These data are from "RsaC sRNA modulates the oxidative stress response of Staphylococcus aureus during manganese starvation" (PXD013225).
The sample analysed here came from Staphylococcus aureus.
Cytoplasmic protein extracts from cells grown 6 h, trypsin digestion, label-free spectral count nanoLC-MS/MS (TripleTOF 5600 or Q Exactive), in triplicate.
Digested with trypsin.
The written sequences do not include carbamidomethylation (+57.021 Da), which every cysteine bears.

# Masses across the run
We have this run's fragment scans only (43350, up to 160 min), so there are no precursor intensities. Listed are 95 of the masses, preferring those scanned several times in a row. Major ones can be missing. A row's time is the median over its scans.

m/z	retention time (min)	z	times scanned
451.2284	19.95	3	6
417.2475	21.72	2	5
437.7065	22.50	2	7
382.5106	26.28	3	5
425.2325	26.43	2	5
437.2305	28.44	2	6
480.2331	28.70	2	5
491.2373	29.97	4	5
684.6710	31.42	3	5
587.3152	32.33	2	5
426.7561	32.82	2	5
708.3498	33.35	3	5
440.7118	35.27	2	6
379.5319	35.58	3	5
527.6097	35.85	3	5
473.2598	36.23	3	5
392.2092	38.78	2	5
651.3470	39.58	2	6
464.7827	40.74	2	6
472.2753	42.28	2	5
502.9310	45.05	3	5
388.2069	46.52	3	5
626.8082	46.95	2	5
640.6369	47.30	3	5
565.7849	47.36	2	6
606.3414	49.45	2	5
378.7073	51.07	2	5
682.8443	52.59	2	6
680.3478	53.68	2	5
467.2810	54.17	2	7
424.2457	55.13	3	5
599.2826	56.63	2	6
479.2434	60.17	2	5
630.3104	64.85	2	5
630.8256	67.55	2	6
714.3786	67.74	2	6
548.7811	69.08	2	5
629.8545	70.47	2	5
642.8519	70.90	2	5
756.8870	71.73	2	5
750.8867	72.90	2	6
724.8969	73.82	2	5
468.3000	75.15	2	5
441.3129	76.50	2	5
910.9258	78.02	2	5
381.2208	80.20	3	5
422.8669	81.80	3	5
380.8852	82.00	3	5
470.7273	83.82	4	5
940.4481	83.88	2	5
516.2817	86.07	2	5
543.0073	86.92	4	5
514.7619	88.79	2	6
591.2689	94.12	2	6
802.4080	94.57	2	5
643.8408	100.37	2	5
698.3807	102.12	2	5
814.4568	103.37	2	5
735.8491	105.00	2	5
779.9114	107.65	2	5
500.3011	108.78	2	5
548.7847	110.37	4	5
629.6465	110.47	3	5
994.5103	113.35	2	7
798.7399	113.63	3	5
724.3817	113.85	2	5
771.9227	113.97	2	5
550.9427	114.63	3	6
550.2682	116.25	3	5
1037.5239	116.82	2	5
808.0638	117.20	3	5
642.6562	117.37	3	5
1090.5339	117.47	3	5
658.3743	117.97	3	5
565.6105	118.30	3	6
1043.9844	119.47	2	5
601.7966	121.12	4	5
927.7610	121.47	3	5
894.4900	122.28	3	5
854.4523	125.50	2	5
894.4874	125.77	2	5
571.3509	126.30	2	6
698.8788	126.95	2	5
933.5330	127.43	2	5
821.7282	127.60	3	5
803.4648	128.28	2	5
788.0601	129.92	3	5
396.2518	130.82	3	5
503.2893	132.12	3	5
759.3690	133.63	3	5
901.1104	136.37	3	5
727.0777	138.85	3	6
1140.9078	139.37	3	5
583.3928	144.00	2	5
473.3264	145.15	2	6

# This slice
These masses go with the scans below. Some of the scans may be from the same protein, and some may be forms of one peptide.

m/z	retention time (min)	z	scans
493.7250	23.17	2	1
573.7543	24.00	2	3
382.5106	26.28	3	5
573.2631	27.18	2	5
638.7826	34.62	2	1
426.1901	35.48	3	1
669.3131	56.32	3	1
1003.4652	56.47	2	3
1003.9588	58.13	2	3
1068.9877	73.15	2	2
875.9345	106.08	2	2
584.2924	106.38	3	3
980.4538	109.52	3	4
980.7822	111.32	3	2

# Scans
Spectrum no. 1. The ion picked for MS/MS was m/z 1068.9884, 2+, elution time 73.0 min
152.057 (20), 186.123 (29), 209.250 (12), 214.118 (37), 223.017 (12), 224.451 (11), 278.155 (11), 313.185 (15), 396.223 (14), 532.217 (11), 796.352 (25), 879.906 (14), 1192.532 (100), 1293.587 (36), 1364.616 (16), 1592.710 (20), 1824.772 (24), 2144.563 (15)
What each peak is:
- 186.123: a2
- 214.118: b2
- 278.155: y2
- 313.185: b3
- 396.223: b4-H2O
- 796.352: y7
- 1192.532: y11
- 1293.587: y12
- 1364.616: y13
- 1592.710: y15
- 1824.772: y17
ID: NVVTMNNATPNNASQESSKM
Confidence in the match: 90%

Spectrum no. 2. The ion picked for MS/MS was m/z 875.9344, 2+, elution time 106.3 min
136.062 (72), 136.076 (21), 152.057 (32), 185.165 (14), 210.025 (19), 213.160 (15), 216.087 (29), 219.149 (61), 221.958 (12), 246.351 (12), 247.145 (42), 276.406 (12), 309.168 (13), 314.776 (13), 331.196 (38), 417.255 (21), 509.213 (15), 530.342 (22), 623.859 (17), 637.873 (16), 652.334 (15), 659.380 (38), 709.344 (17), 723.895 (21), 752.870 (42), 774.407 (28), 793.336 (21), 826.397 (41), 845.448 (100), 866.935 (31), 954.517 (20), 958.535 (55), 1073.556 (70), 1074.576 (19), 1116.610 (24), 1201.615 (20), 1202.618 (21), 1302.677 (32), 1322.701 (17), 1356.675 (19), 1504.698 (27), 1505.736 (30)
What each peak is:
- 219.149: a2
- 247.145: b2
- 417.255: y3
- 530.342: y4
- 659.380: y5
- 709.344: y12++
- 752.870: y13++
- 774.407: y6
- 793.336: b7
- 826.397: y14++
- 845.448: y7
- 866.935: p-H2O++
- 958.535: y8
- 1073.556: y9
- 1201.615: y10
- 1202.618: y10 M+1
- 1302.677: y11
- 1504.698: y13
ID: VFSDTQDIADELKNR
Confidence in the match: 99%

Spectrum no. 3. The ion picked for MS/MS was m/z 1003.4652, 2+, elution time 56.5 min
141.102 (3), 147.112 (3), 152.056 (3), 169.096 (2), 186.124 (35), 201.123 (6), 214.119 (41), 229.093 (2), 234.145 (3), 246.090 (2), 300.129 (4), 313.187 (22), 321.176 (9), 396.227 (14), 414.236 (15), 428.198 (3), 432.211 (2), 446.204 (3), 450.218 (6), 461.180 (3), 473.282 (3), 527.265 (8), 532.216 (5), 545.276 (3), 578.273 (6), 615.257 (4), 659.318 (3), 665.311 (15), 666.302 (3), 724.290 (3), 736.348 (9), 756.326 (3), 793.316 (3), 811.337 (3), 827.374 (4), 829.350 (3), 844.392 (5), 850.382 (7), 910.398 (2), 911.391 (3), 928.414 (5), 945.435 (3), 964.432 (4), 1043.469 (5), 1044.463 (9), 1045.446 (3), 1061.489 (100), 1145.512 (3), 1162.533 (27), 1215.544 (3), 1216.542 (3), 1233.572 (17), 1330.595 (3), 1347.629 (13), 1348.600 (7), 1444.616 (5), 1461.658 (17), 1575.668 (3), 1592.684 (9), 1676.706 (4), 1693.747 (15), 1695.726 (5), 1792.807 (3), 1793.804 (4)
Compared with scan 1, this peptide measures about 131.05 Da lighter. Recurring here: scan 1's b2 and b3. Shifted by that mass: scan 1's y2 to 147.112 (y1 here), y7 to 665.311 (y6 here), y11 to 1061.489 (y10 here), y12 to 1162.533 (y11 here), y13 to 1233.572 (y12 here).
What each peak is:
- 147.112: y1
- 186.124: a2
- 201.123: int(VT)
- 214.119: b2
- 229.093: int(NN)
- 234.145: y2
- 246.090: int(MN)
- 300.129: int(NNA)
- 313.187: b3
- 321.176: y3
- 396.227: b4-H2O
- 414.236: b4
- 432.211: y4-H2O
- 446.204: int(VTMN)
- 450.218: y4
- 461.180: int(TMNN)
- 527.265: b5-H2O
- 545.276: b5
- 578.273: y5
- 659.318: b6
- 665.311: y6
- 736.348: y7
- 756.326: b7-NH3
- 827.374: b8-NH3
- 844.392: b8
- 850.382: y8
- 928.414: b9-NH3
- 945.435: b9
- 964.432: y9
- 1043.469: y10-H2O
- 1044.463: y10-NH3
- 1061.489: y10
- 1145.512: y11-NH3
- 1162.533: y11
- 1215.544: y12-H2O
- 1216.542: y12-NH3
- 1233.572: y12
- 1330.595: y13-NH3
- 1347.629: y13
- 1444.616: y14-NH3
- 1461.658: y14
- 1575.668: y15-NH3
- 1592.684: y15
- 1676.706: y16-NH3
- 1693.747: y16
- 1792.807: y17
- 1793.804: y17 M+1
ID: NVVTMNNATPNNASQESSK
Confidence in the match: 99%

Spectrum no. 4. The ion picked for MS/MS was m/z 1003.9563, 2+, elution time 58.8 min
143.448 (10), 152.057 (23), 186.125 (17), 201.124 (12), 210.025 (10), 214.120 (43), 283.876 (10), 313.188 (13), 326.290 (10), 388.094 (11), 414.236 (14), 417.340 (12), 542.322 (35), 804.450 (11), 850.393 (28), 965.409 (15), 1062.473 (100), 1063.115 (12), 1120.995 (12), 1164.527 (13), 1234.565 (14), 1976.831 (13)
Compared with scan 3, this peptide measures about 0.98 Da heavier. Recurring here: that scan's b2, b3, b4 and y8. Shifted by that mass: scan 3's y10 to 1062.473, y12 to 1234.565.
What each peak is:
- 186.125: a2
- 201.124: int(VT)
- 214.120: b2
- 313.188: b3
- 414.236: b4
- 850.393: y8
- 1062.473: y10
- 1234.565: y12
ID: NVVTMNNATPN(+0.98)NASQESSK
Confidence in the match: 85%

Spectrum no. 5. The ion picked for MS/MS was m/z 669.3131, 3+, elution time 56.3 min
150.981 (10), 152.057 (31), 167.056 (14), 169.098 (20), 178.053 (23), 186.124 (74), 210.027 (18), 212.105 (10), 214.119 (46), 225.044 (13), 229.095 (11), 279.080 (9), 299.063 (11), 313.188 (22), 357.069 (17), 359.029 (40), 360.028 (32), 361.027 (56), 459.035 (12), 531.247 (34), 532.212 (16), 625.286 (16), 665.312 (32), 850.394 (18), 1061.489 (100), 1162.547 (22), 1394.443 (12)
Same neutral mass as scan 3, at another charge and at about the same time. The peaks in common include that scan's b2, b3, y6, y8, y10 and y11.
What each peak is:
- 186.124: a2
- 212.105: int(PN)
- 214.119: b2
- 229.095: int(NN)
- 313.188: b3
- 531.247: y10++
- 665.312: y6
- 850.394: y8
- 1061.489: y10
- 1162.547: y11
ID: NVVTMNNATPNNASQESSK
Confidence in the match: 90%

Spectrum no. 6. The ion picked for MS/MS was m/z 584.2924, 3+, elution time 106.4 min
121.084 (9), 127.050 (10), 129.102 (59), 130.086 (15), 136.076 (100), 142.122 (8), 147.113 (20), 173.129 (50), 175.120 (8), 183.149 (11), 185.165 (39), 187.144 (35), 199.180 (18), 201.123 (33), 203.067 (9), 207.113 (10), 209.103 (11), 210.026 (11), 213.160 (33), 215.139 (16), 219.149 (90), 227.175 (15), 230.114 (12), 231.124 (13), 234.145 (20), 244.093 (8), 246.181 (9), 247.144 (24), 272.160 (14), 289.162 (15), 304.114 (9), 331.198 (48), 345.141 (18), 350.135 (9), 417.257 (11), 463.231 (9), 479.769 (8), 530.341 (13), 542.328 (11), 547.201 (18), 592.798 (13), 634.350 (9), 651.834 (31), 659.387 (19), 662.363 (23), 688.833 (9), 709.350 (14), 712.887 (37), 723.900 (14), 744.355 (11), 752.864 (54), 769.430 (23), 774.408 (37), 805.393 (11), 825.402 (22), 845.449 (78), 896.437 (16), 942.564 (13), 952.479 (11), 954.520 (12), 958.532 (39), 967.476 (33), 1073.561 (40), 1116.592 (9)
The same neutral mass as scan 2, in a different charge state and at about the same time. The peaks in common include scan 2's y4, y5, y6, y7, y8, y9, y12++ and y13++.
What each peak is:
- 175.120: y1
- 219.149: a2
- 247.144: b2
- 289.162: y2
- 304.114: int(SDT)
- 345.141: int(DTQ)
- 350.135: int(FSD)
- 417.257: y3
- 479.769: y8++
- 530.341: y4
- 592.798: y10-NH3++
- 651.834: y11++
- 659.387: y5
- 709.350: y12++
- 744.355: y13-NH3++
- 752.864: y13++
- 774.408: y6
- 845.449: y7
- 958.532: y8
- 1073.561: y9
ID: VFSDTQDIADELKNR
Confidence in the match: 99%

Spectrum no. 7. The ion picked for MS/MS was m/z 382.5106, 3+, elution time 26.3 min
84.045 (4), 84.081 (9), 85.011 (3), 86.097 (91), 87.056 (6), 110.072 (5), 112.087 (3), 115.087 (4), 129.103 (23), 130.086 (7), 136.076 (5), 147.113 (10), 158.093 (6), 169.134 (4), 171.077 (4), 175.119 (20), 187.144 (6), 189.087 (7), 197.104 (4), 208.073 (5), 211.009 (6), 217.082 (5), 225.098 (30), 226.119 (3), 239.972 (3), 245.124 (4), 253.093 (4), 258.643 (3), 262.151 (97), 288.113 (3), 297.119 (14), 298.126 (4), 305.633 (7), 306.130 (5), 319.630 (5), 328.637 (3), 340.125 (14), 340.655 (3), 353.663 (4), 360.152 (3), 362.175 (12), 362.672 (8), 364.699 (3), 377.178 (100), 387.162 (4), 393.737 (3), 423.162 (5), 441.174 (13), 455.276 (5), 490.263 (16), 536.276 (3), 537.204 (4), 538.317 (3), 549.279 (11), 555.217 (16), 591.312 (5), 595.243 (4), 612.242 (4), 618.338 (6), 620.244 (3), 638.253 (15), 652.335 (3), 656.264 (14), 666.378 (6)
What each peak is:
- 86.097: immonium L/I
- 87.056: immonium N
- 110.072: immonium H
- 112.087: immonium R-NH3
- 158.093: y1-NH3
- 175.119: y1
- 189.087: int(DT-CO)
- 197.104: a2
- 217.082: int(DT)
- 225.098: b2
- 245.124: y2-NH3
- 253.093: int(HD)
- 262.151: y2
- 319.630: b6-H2O++
- 328.637: b6++
- 340.125: b3
- 360.152: y3-NH3
- 377.178: y3
- 423.162: b4-H2O
- 441.174: b4
- 490.263: y4
- 537.204: b5-H2O
- 555.217: b5
- 591.312: y5
- 638.253: b6-H2O
- 656.264: b6
ID: SHDTNTIDSR
Confidence in the match: 99%

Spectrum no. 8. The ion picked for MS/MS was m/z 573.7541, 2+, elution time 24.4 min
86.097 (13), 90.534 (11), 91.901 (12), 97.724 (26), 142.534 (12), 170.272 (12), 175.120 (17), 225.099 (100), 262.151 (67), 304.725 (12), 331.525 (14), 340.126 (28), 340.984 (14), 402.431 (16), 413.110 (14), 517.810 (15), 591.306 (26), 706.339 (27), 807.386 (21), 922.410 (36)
Compared with scan 7, the neutral mass is about 0.98 Da heavier. Recurring here: scan 7's b2, b3, y1, y2 and y5.
What each peak is:
- 86.097: immonium L/I
- 175.120: y1
- 225.099: b2
- 262.151: y2
- 340.126: b3
- 591.306: y5
- 706.339: y6
- 807.386: y7
- 922.410: y8
ID: SHDTN(+0.98)TIDSR
Confidence in the match: 98%

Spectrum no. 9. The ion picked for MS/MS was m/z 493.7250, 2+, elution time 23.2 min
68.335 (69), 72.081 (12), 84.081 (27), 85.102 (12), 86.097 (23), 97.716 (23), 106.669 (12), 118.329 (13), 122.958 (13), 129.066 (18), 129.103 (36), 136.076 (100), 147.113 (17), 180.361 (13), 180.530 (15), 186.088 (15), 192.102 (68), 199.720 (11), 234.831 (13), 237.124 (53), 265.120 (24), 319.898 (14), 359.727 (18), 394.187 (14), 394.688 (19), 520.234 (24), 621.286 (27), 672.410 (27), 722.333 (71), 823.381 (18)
What each peak is:
- 136.076: immonium Y
- 237.124: a2
- 265.120: b2
- 520.234: y4
- 621.286: y5
- 722.333: y6
- 823.381: y7
ID: YTTTSEER
Confidence in the match: 99%

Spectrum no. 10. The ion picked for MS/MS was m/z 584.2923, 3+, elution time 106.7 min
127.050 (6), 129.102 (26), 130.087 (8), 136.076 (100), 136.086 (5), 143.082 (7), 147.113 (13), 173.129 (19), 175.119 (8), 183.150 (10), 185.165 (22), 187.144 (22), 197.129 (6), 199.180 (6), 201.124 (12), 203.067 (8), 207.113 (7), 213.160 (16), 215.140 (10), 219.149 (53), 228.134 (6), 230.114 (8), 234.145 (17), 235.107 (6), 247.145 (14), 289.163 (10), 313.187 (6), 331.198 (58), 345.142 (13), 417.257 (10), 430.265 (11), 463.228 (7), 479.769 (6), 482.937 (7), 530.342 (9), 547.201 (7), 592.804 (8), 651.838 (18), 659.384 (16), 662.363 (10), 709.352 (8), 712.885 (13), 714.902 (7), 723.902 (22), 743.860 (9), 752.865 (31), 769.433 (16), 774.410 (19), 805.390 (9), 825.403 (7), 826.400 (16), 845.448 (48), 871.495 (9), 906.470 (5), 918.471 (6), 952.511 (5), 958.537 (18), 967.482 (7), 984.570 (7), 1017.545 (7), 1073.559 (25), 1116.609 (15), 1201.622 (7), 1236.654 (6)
Same precursor as scan 6 and at about the same time. Shared peaks include scan 6's y6, y7, y8, y8++, y9, y11++, y12++ and y13++.
What each peak is:
- 175.119: y1
- 219.149: a2
- 247.145: b2
- 289.163: y2
- 345.142: int(DTQ)
- 417.257: y3
- 479.769: y8++
- 530.342: y4
- 592.804: y10-NH3++
- 651.838: y11++
- 659.384: y5
- 709.352: y12++
- 743.860: y13-H2O++
- 752.865: y13++
- 774.410: y6
- 826.400: y14++
- 845.448: y7
- 958.537: y8
- 1073.559: y9
- 1201.622: y10
ID: VFSDTQDIADELKNR
Confidence in the match: 99%

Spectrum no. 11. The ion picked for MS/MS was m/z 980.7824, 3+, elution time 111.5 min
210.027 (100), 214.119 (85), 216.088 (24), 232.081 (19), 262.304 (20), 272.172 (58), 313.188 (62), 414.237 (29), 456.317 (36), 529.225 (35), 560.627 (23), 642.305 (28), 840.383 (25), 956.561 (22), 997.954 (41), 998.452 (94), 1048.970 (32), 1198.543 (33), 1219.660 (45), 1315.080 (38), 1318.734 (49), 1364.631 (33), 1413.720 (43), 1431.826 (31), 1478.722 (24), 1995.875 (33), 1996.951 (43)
What each peak is:
- 214.119: b2
- 272.172: y2
- 313.188: b3
- 414.237: b4
- 998.452: y17++
- 1048.970: y18++
- 1198.543: y21++
- 1995.875: y17
ID: NVVTMNNATPN(+0.98)NASQESSKMCLFEPR
Confidence in the match: 40%
Not ruled out: NVVTMNNATPNN(+0.98)ASQESSKMCLFEPR [35%]
The fragments leave the site open.

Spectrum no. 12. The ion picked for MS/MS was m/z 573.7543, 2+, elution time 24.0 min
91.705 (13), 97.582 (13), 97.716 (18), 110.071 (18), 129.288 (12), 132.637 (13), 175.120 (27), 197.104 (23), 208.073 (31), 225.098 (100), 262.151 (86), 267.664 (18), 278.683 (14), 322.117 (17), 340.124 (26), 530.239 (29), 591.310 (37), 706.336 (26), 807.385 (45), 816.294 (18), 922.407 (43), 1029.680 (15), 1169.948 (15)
The same precursor as scan 8 and at about the same time. Recurring here: that scan's b2, b3, y1, y2, y5, y6, y7 and y8.
What each peak is:
- 110.071: immonium H
- 175.120: y1
- 197.104: a2
- 225.098: b2
- 262.151: y2
- 322.117: b3-H2O
- 340.124: b3
- 530.239: y9++
- 591.310: y5
- 706.336: y6
- 807.385: y7
- 922.407: y8
ID: SHDTN(+0.98)TIDSR
Confidence in the match: 99%

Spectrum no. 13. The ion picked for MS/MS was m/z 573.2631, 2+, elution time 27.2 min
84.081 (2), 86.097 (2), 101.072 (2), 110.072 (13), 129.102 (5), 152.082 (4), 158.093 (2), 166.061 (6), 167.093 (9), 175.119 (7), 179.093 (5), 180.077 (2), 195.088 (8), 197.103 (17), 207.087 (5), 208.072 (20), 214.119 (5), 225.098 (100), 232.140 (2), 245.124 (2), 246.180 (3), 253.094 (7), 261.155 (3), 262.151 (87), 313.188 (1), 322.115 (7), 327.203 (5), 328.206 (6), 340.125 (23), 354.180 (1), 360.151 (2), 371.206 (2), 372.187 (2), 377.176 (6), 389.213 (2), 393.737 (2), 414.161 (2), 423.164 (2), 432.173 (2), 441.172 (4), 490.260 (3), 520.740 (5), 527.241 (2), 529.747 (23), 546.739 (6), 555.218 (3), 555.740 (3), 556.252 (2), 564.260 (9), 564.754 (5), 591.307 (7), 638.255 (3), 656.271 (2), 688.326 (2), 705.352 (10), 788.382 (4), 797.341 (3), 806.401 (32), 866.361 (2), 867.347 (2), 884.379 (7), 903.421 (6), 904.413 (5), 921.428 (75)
The same neutral mass as scan 7, at another charge. The peaks in common include scan 7's b4, b5, b6, y1, y2, y3, y4 and y5.
What each peak is:
- 86.097: immonium L/I
- 110.072: immonium H
- 158.093: y1-NH3
- 175.119: y1
- 197.103: a2
- 207.087: b2-H2O
- 225.098: b2
- 245.124: y2-NH3
- 253.094: int(HD)
- 262.151: y2
- 322.115: b3-H2O
- 340.125: b3
- 360.151: y3-NH3
- 377.176: y3
- 423.164: b4-H2O
- 432.173: int(DTNT)
- 441.172: b4
- 490.260: y4
- 520.740: y9-H2O++
- 529.747: y9++
- 555.218: b5
- 564.260: p-H2O++
- 564.754: p-NH3++
- 591.307: y5
- 638.255: b6-H2O
- 656.271: b6
- 688.326: y6-NH3
- 705.352: y6
- 788.382: y7-H2O
- 806.401: y7
- 866.361: b8-H2O
- 867.347: b8-NH3
- 884.379: b8
- 903.421: y8-H2O
- 921.428: y8
ID: SHDTNTIDSR
Confidence in the match: 99%

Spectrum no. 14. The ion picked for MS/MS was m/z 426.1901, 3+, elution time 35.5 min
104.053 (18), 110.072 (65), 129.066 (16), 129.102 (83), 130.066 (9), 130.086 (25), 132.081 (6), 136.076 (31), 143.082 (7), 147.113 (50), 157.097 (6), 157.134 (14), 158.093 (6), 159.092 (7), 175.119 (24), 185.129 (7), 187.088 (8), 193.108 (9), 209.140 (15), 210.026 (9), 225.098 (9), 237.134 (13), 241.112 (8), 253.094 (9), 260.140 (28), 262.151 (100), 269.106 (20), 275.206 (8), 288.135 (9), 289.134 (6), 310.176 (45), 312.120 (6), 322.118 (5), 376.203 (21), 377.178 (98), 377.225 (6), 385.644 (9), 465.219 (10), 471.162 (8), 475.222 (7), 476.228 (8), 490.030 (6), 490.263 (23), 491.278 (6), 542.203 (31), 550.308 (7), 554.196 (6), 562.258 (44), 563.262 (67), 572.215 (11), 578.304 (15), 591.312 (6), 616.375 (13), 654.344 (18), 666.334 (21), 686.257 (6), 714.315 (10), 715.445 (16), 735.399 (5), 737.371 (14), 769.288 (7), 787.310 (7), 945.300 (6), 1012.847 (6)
Against scan 13, this peptide measures about 131.04 Da heavier. Recurring here: scan 13's y1, y2, y3, y4 and y5. Moved by the same mass: that scan's b3 to 471.162 (b4 here), b4 to 572.215 (b5 here), b5 to 686.257 (b6 here), b6 to 787.310 (b7 here).
What each peak is:
- 104.053: immonium M
- 110.072: immonium H
- 158.093: y1-NH3
- 175.119: y1
- 262.151: y2
- 377.178: y3
- 385.644: b7-NH3++
- 471.162: b4
- 490.263: y4
- 572.215: b5
- 591.312: y5
- 686.257: b6
- 769.288: b7-H2O
- 787.310: b7
ID: MSHDTNTIDSR
Confidence in the match: 99%

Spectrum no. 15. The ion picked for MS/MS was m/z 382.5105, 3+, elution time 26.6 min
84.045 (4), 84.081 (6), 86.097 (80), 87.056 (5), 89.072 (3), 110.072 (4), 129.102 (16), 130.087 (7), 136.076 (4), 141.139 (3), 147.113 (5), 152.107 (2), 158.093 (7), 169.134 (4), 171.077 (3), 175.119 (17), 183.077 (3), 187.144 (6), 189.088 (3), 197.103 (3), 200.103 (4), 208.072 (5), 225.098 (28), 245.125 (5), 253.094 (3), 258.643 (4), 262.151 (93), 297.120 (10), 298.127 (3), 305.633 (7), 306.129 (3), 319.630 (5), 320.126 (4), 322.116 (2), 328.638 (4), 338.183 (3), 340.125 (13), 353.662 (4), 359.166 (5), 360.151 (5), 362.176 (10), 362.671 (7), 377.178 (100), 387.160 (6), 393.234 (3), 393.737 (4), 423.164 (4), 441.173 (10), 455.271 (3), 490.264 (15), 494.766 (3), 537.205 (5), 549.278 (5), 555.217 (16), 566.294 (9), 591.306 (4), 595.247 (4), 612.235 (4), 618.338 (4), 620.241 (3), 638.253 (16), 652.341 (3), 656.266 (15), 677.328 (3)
Same precursor as scan 7 and at about the same time. The peaks in common include that scan's b5, b6, b6++, y1, y2, y3, y4 and y5.
What each peak is:
- 86.097: immonium L/I
- 87.056: immonium N
- 110.072: immonium H
- 158.093: y1-NH3
- 175.119: y1
- 197.103: a2
- 225.098: b2
- 245.125: y2-NH3
- 253.094: int(HD)
- 262.151: y2
- 319.630: b6-H2O++
- 320.126: b6-NH3++
- 322.116: b3-H2O
- 328.638: b6++
- 340.125: b3
- 359.166: y3-H2O
- 360.151: y3-NH3
- 377.178: y3
- 423.164: b4-H2O
- 441.173: b4
- 490.264: y4
- 537.205: b5-H2O
- 555.217: b5
- 591.306: y5
- 638.253: b6-H2O
- 656.266: b6
ID: SHDTNTIDSR
Confidence in the match: 99%

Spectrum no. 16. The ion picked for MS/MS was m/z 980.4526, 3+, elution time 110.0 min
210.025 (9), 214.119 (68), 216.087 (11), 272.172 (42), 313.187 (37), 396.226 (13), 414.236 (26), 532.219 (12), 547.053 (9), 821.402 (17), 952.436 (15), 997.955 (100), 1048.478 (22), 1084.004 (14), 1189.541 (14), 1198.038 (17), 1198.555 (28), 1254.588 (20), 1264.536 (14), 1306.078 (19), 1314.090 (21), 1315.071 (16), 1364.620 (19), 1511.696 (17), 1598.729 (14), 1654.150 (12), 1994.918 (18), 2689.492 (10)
Against scan 1, the neutral mass is about 802.37 Da heavier. The peaks in common include that scan's b2 and b3. Moved by the same mass: that scan's y7 to 1598.729 (y13 here), y11 to 1994.918 (y17 here).
What each peak is:
- 214.119: b2
- 272.172: y2
- 313.187: b3
- 396.226: b4-H2O
- 414.236: b4
- 821.402: y6
- 952.436: y7
- 997.955: y17++
- 1048.478: y18++
- 1084.004: y19++
- 1189.541: y21-NH3++
- 1198.038: y21++
- 1254.588: y10
- 1314.090: y23++
- 1511.696: y12
- 1598.729: y13
- 1994.918: y17
ID: NVVTMNNATPNNASQESSKMCLFEPR
Confidence in the match: 99%

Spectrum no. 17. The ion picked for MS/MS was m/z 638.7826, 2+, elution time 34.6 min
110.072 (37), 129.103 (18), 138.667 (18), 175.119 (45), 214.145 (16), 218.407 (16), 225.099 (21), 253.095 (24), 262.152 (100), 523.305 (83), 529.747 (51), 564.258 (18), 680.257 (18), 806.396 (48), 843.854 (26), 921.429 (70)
Compared with scan 13, the neutral mass is about 131.04 Da heavier. Shared peaks include that scan's y1, y2, y7, y8 and y9++.
What each peak is:
- 110.072: immonium H
- 175.119: y1
- 225.099: int(SH)
- 253.095: int(HD)
- 262.152: y2
- 529.747: y9++
- 564.258: y10-H2O++
- 806.396: y7
- 921.429: y8
ID: MSHDTNTIDSR
Confidence in the match: 99%

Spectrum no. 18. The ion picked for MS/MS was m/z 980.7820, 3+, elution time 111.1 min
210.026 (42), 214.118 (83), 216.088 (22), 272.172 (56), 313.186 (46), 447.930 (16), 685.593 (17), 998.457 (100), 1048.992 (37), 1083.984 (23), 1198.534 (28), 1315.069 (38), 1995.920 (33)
What each peak is:
- 214.118: b2
- 272.172: y2
- 313.186: b3
- 998.457: y17++
- 1048.992: y18++
- 1198.534: y21++
- 1995.920: y17
ID: NVVTMNNATPN(+0.98)NASQESSKMCLFEPR
Confidence in the match: 25%
Not ruled out: NVVTMNNATPNN(+0.98)ASQESSKMCLFEPR [20%]
The fragments leave the site open.

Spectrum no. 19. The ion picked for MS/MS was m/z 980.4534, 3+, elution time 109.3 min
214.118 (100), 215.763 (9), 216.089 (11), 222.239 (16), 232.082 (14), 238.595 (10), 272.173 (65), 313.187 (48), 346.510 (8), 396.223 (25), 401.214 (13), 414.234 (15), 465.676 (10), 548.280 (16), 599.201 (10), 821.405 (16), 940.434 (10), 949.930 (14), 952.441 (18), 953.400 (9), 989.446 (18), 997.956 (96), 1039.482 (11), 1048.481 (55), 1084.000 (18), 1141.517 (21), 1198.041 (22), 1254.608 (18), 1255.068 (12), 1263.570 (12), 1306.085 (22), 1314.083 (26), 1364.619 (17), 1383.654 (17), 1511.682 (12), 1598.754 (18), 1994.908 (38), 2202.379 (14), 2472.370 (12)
The same precursor as scan 16. Recurring here: that scan's y12, y13, y17, y17++, y18++, y19++, y21++ and y23++.
What each peak is:
- 214.118: b2
- 272.173: y2
- 313.187: b3
- 396.223: b4-H2O
- 401.214: y3
- 414.234: b4
- 548.280: y4
- 821.405: y6
- 940.434: y16-H2O++
- 952.441: y7
- 989.446: y17-NH3++
- 997.956: y17++
- 1039.482: y18-H2O++
- 1048.481: y18++
- 1084.000: y19++
- 1198.041: y21++
- 1254.608: y10
- 1255.068: y22-NH3++
- 1263.570: y22++
- 1314.083: y23++
- 1383.654: y11
- 1511.682: y12
- 1598.754: y13
- 1994.908: y17
ID: NVVTMNNATPNNASQESSKMCLFEPR
Confidence in the match: 99%

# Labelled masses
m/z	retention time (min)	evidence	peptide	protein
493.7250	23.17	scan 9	YTTTSEER	sepF
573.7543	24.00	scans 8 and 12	SHDTN(+0.98)TIDSR	qoxC
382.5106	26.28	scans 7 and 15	SHDTNTIDSR	qoxC
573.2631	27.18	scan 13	SHDTNTIDSR	qoxC
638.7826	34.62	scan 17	MSHDTNTIDSR	qoxC
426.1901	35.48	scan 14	MSHDTNTIDSR	qoxC
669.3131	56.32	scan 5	NVVTMNNATPNNASQESSK	sepF
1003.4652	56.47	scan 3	NVVTMNNATPNNASQESSK	sepF
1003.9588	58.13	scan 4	NVVTMNNATPN(+0.98)NASQESSK	sepF
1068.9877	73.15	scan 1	NVVTMNNATPNNASQESSKM	sepF
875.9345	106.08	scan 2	VFSDTQDIADELKNR	sepF
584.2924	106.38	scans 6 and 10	VFSDTQDIADELKNR	sepF
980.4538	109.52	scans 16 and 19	NVVTMNNATPNNASQESSKMCLFEPR	sepF
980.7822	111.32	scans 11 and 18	NVVTMNNATPN(+0.98)NASQESSKMCLFEPR (only a guess)	sepF, if the peptide is right

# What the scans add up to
- Scans 1, 2, 3, 4, 5, 6, 9, 10, 16 and 19: 5 peptides of Cell division protein SepF (sepF, Q9ZHA2). These scans cover residues 60-67 and 81-121 of its 187 residues. Scans 11 and 18 may belong here too.
- Scans 7, 8, 12, 13, 14, 15 and 17: 2 peptides of Probable quinol oxidase subunit 3 (qoxC, Q99V38). These scans cover residues 1-11 of its 201 residues.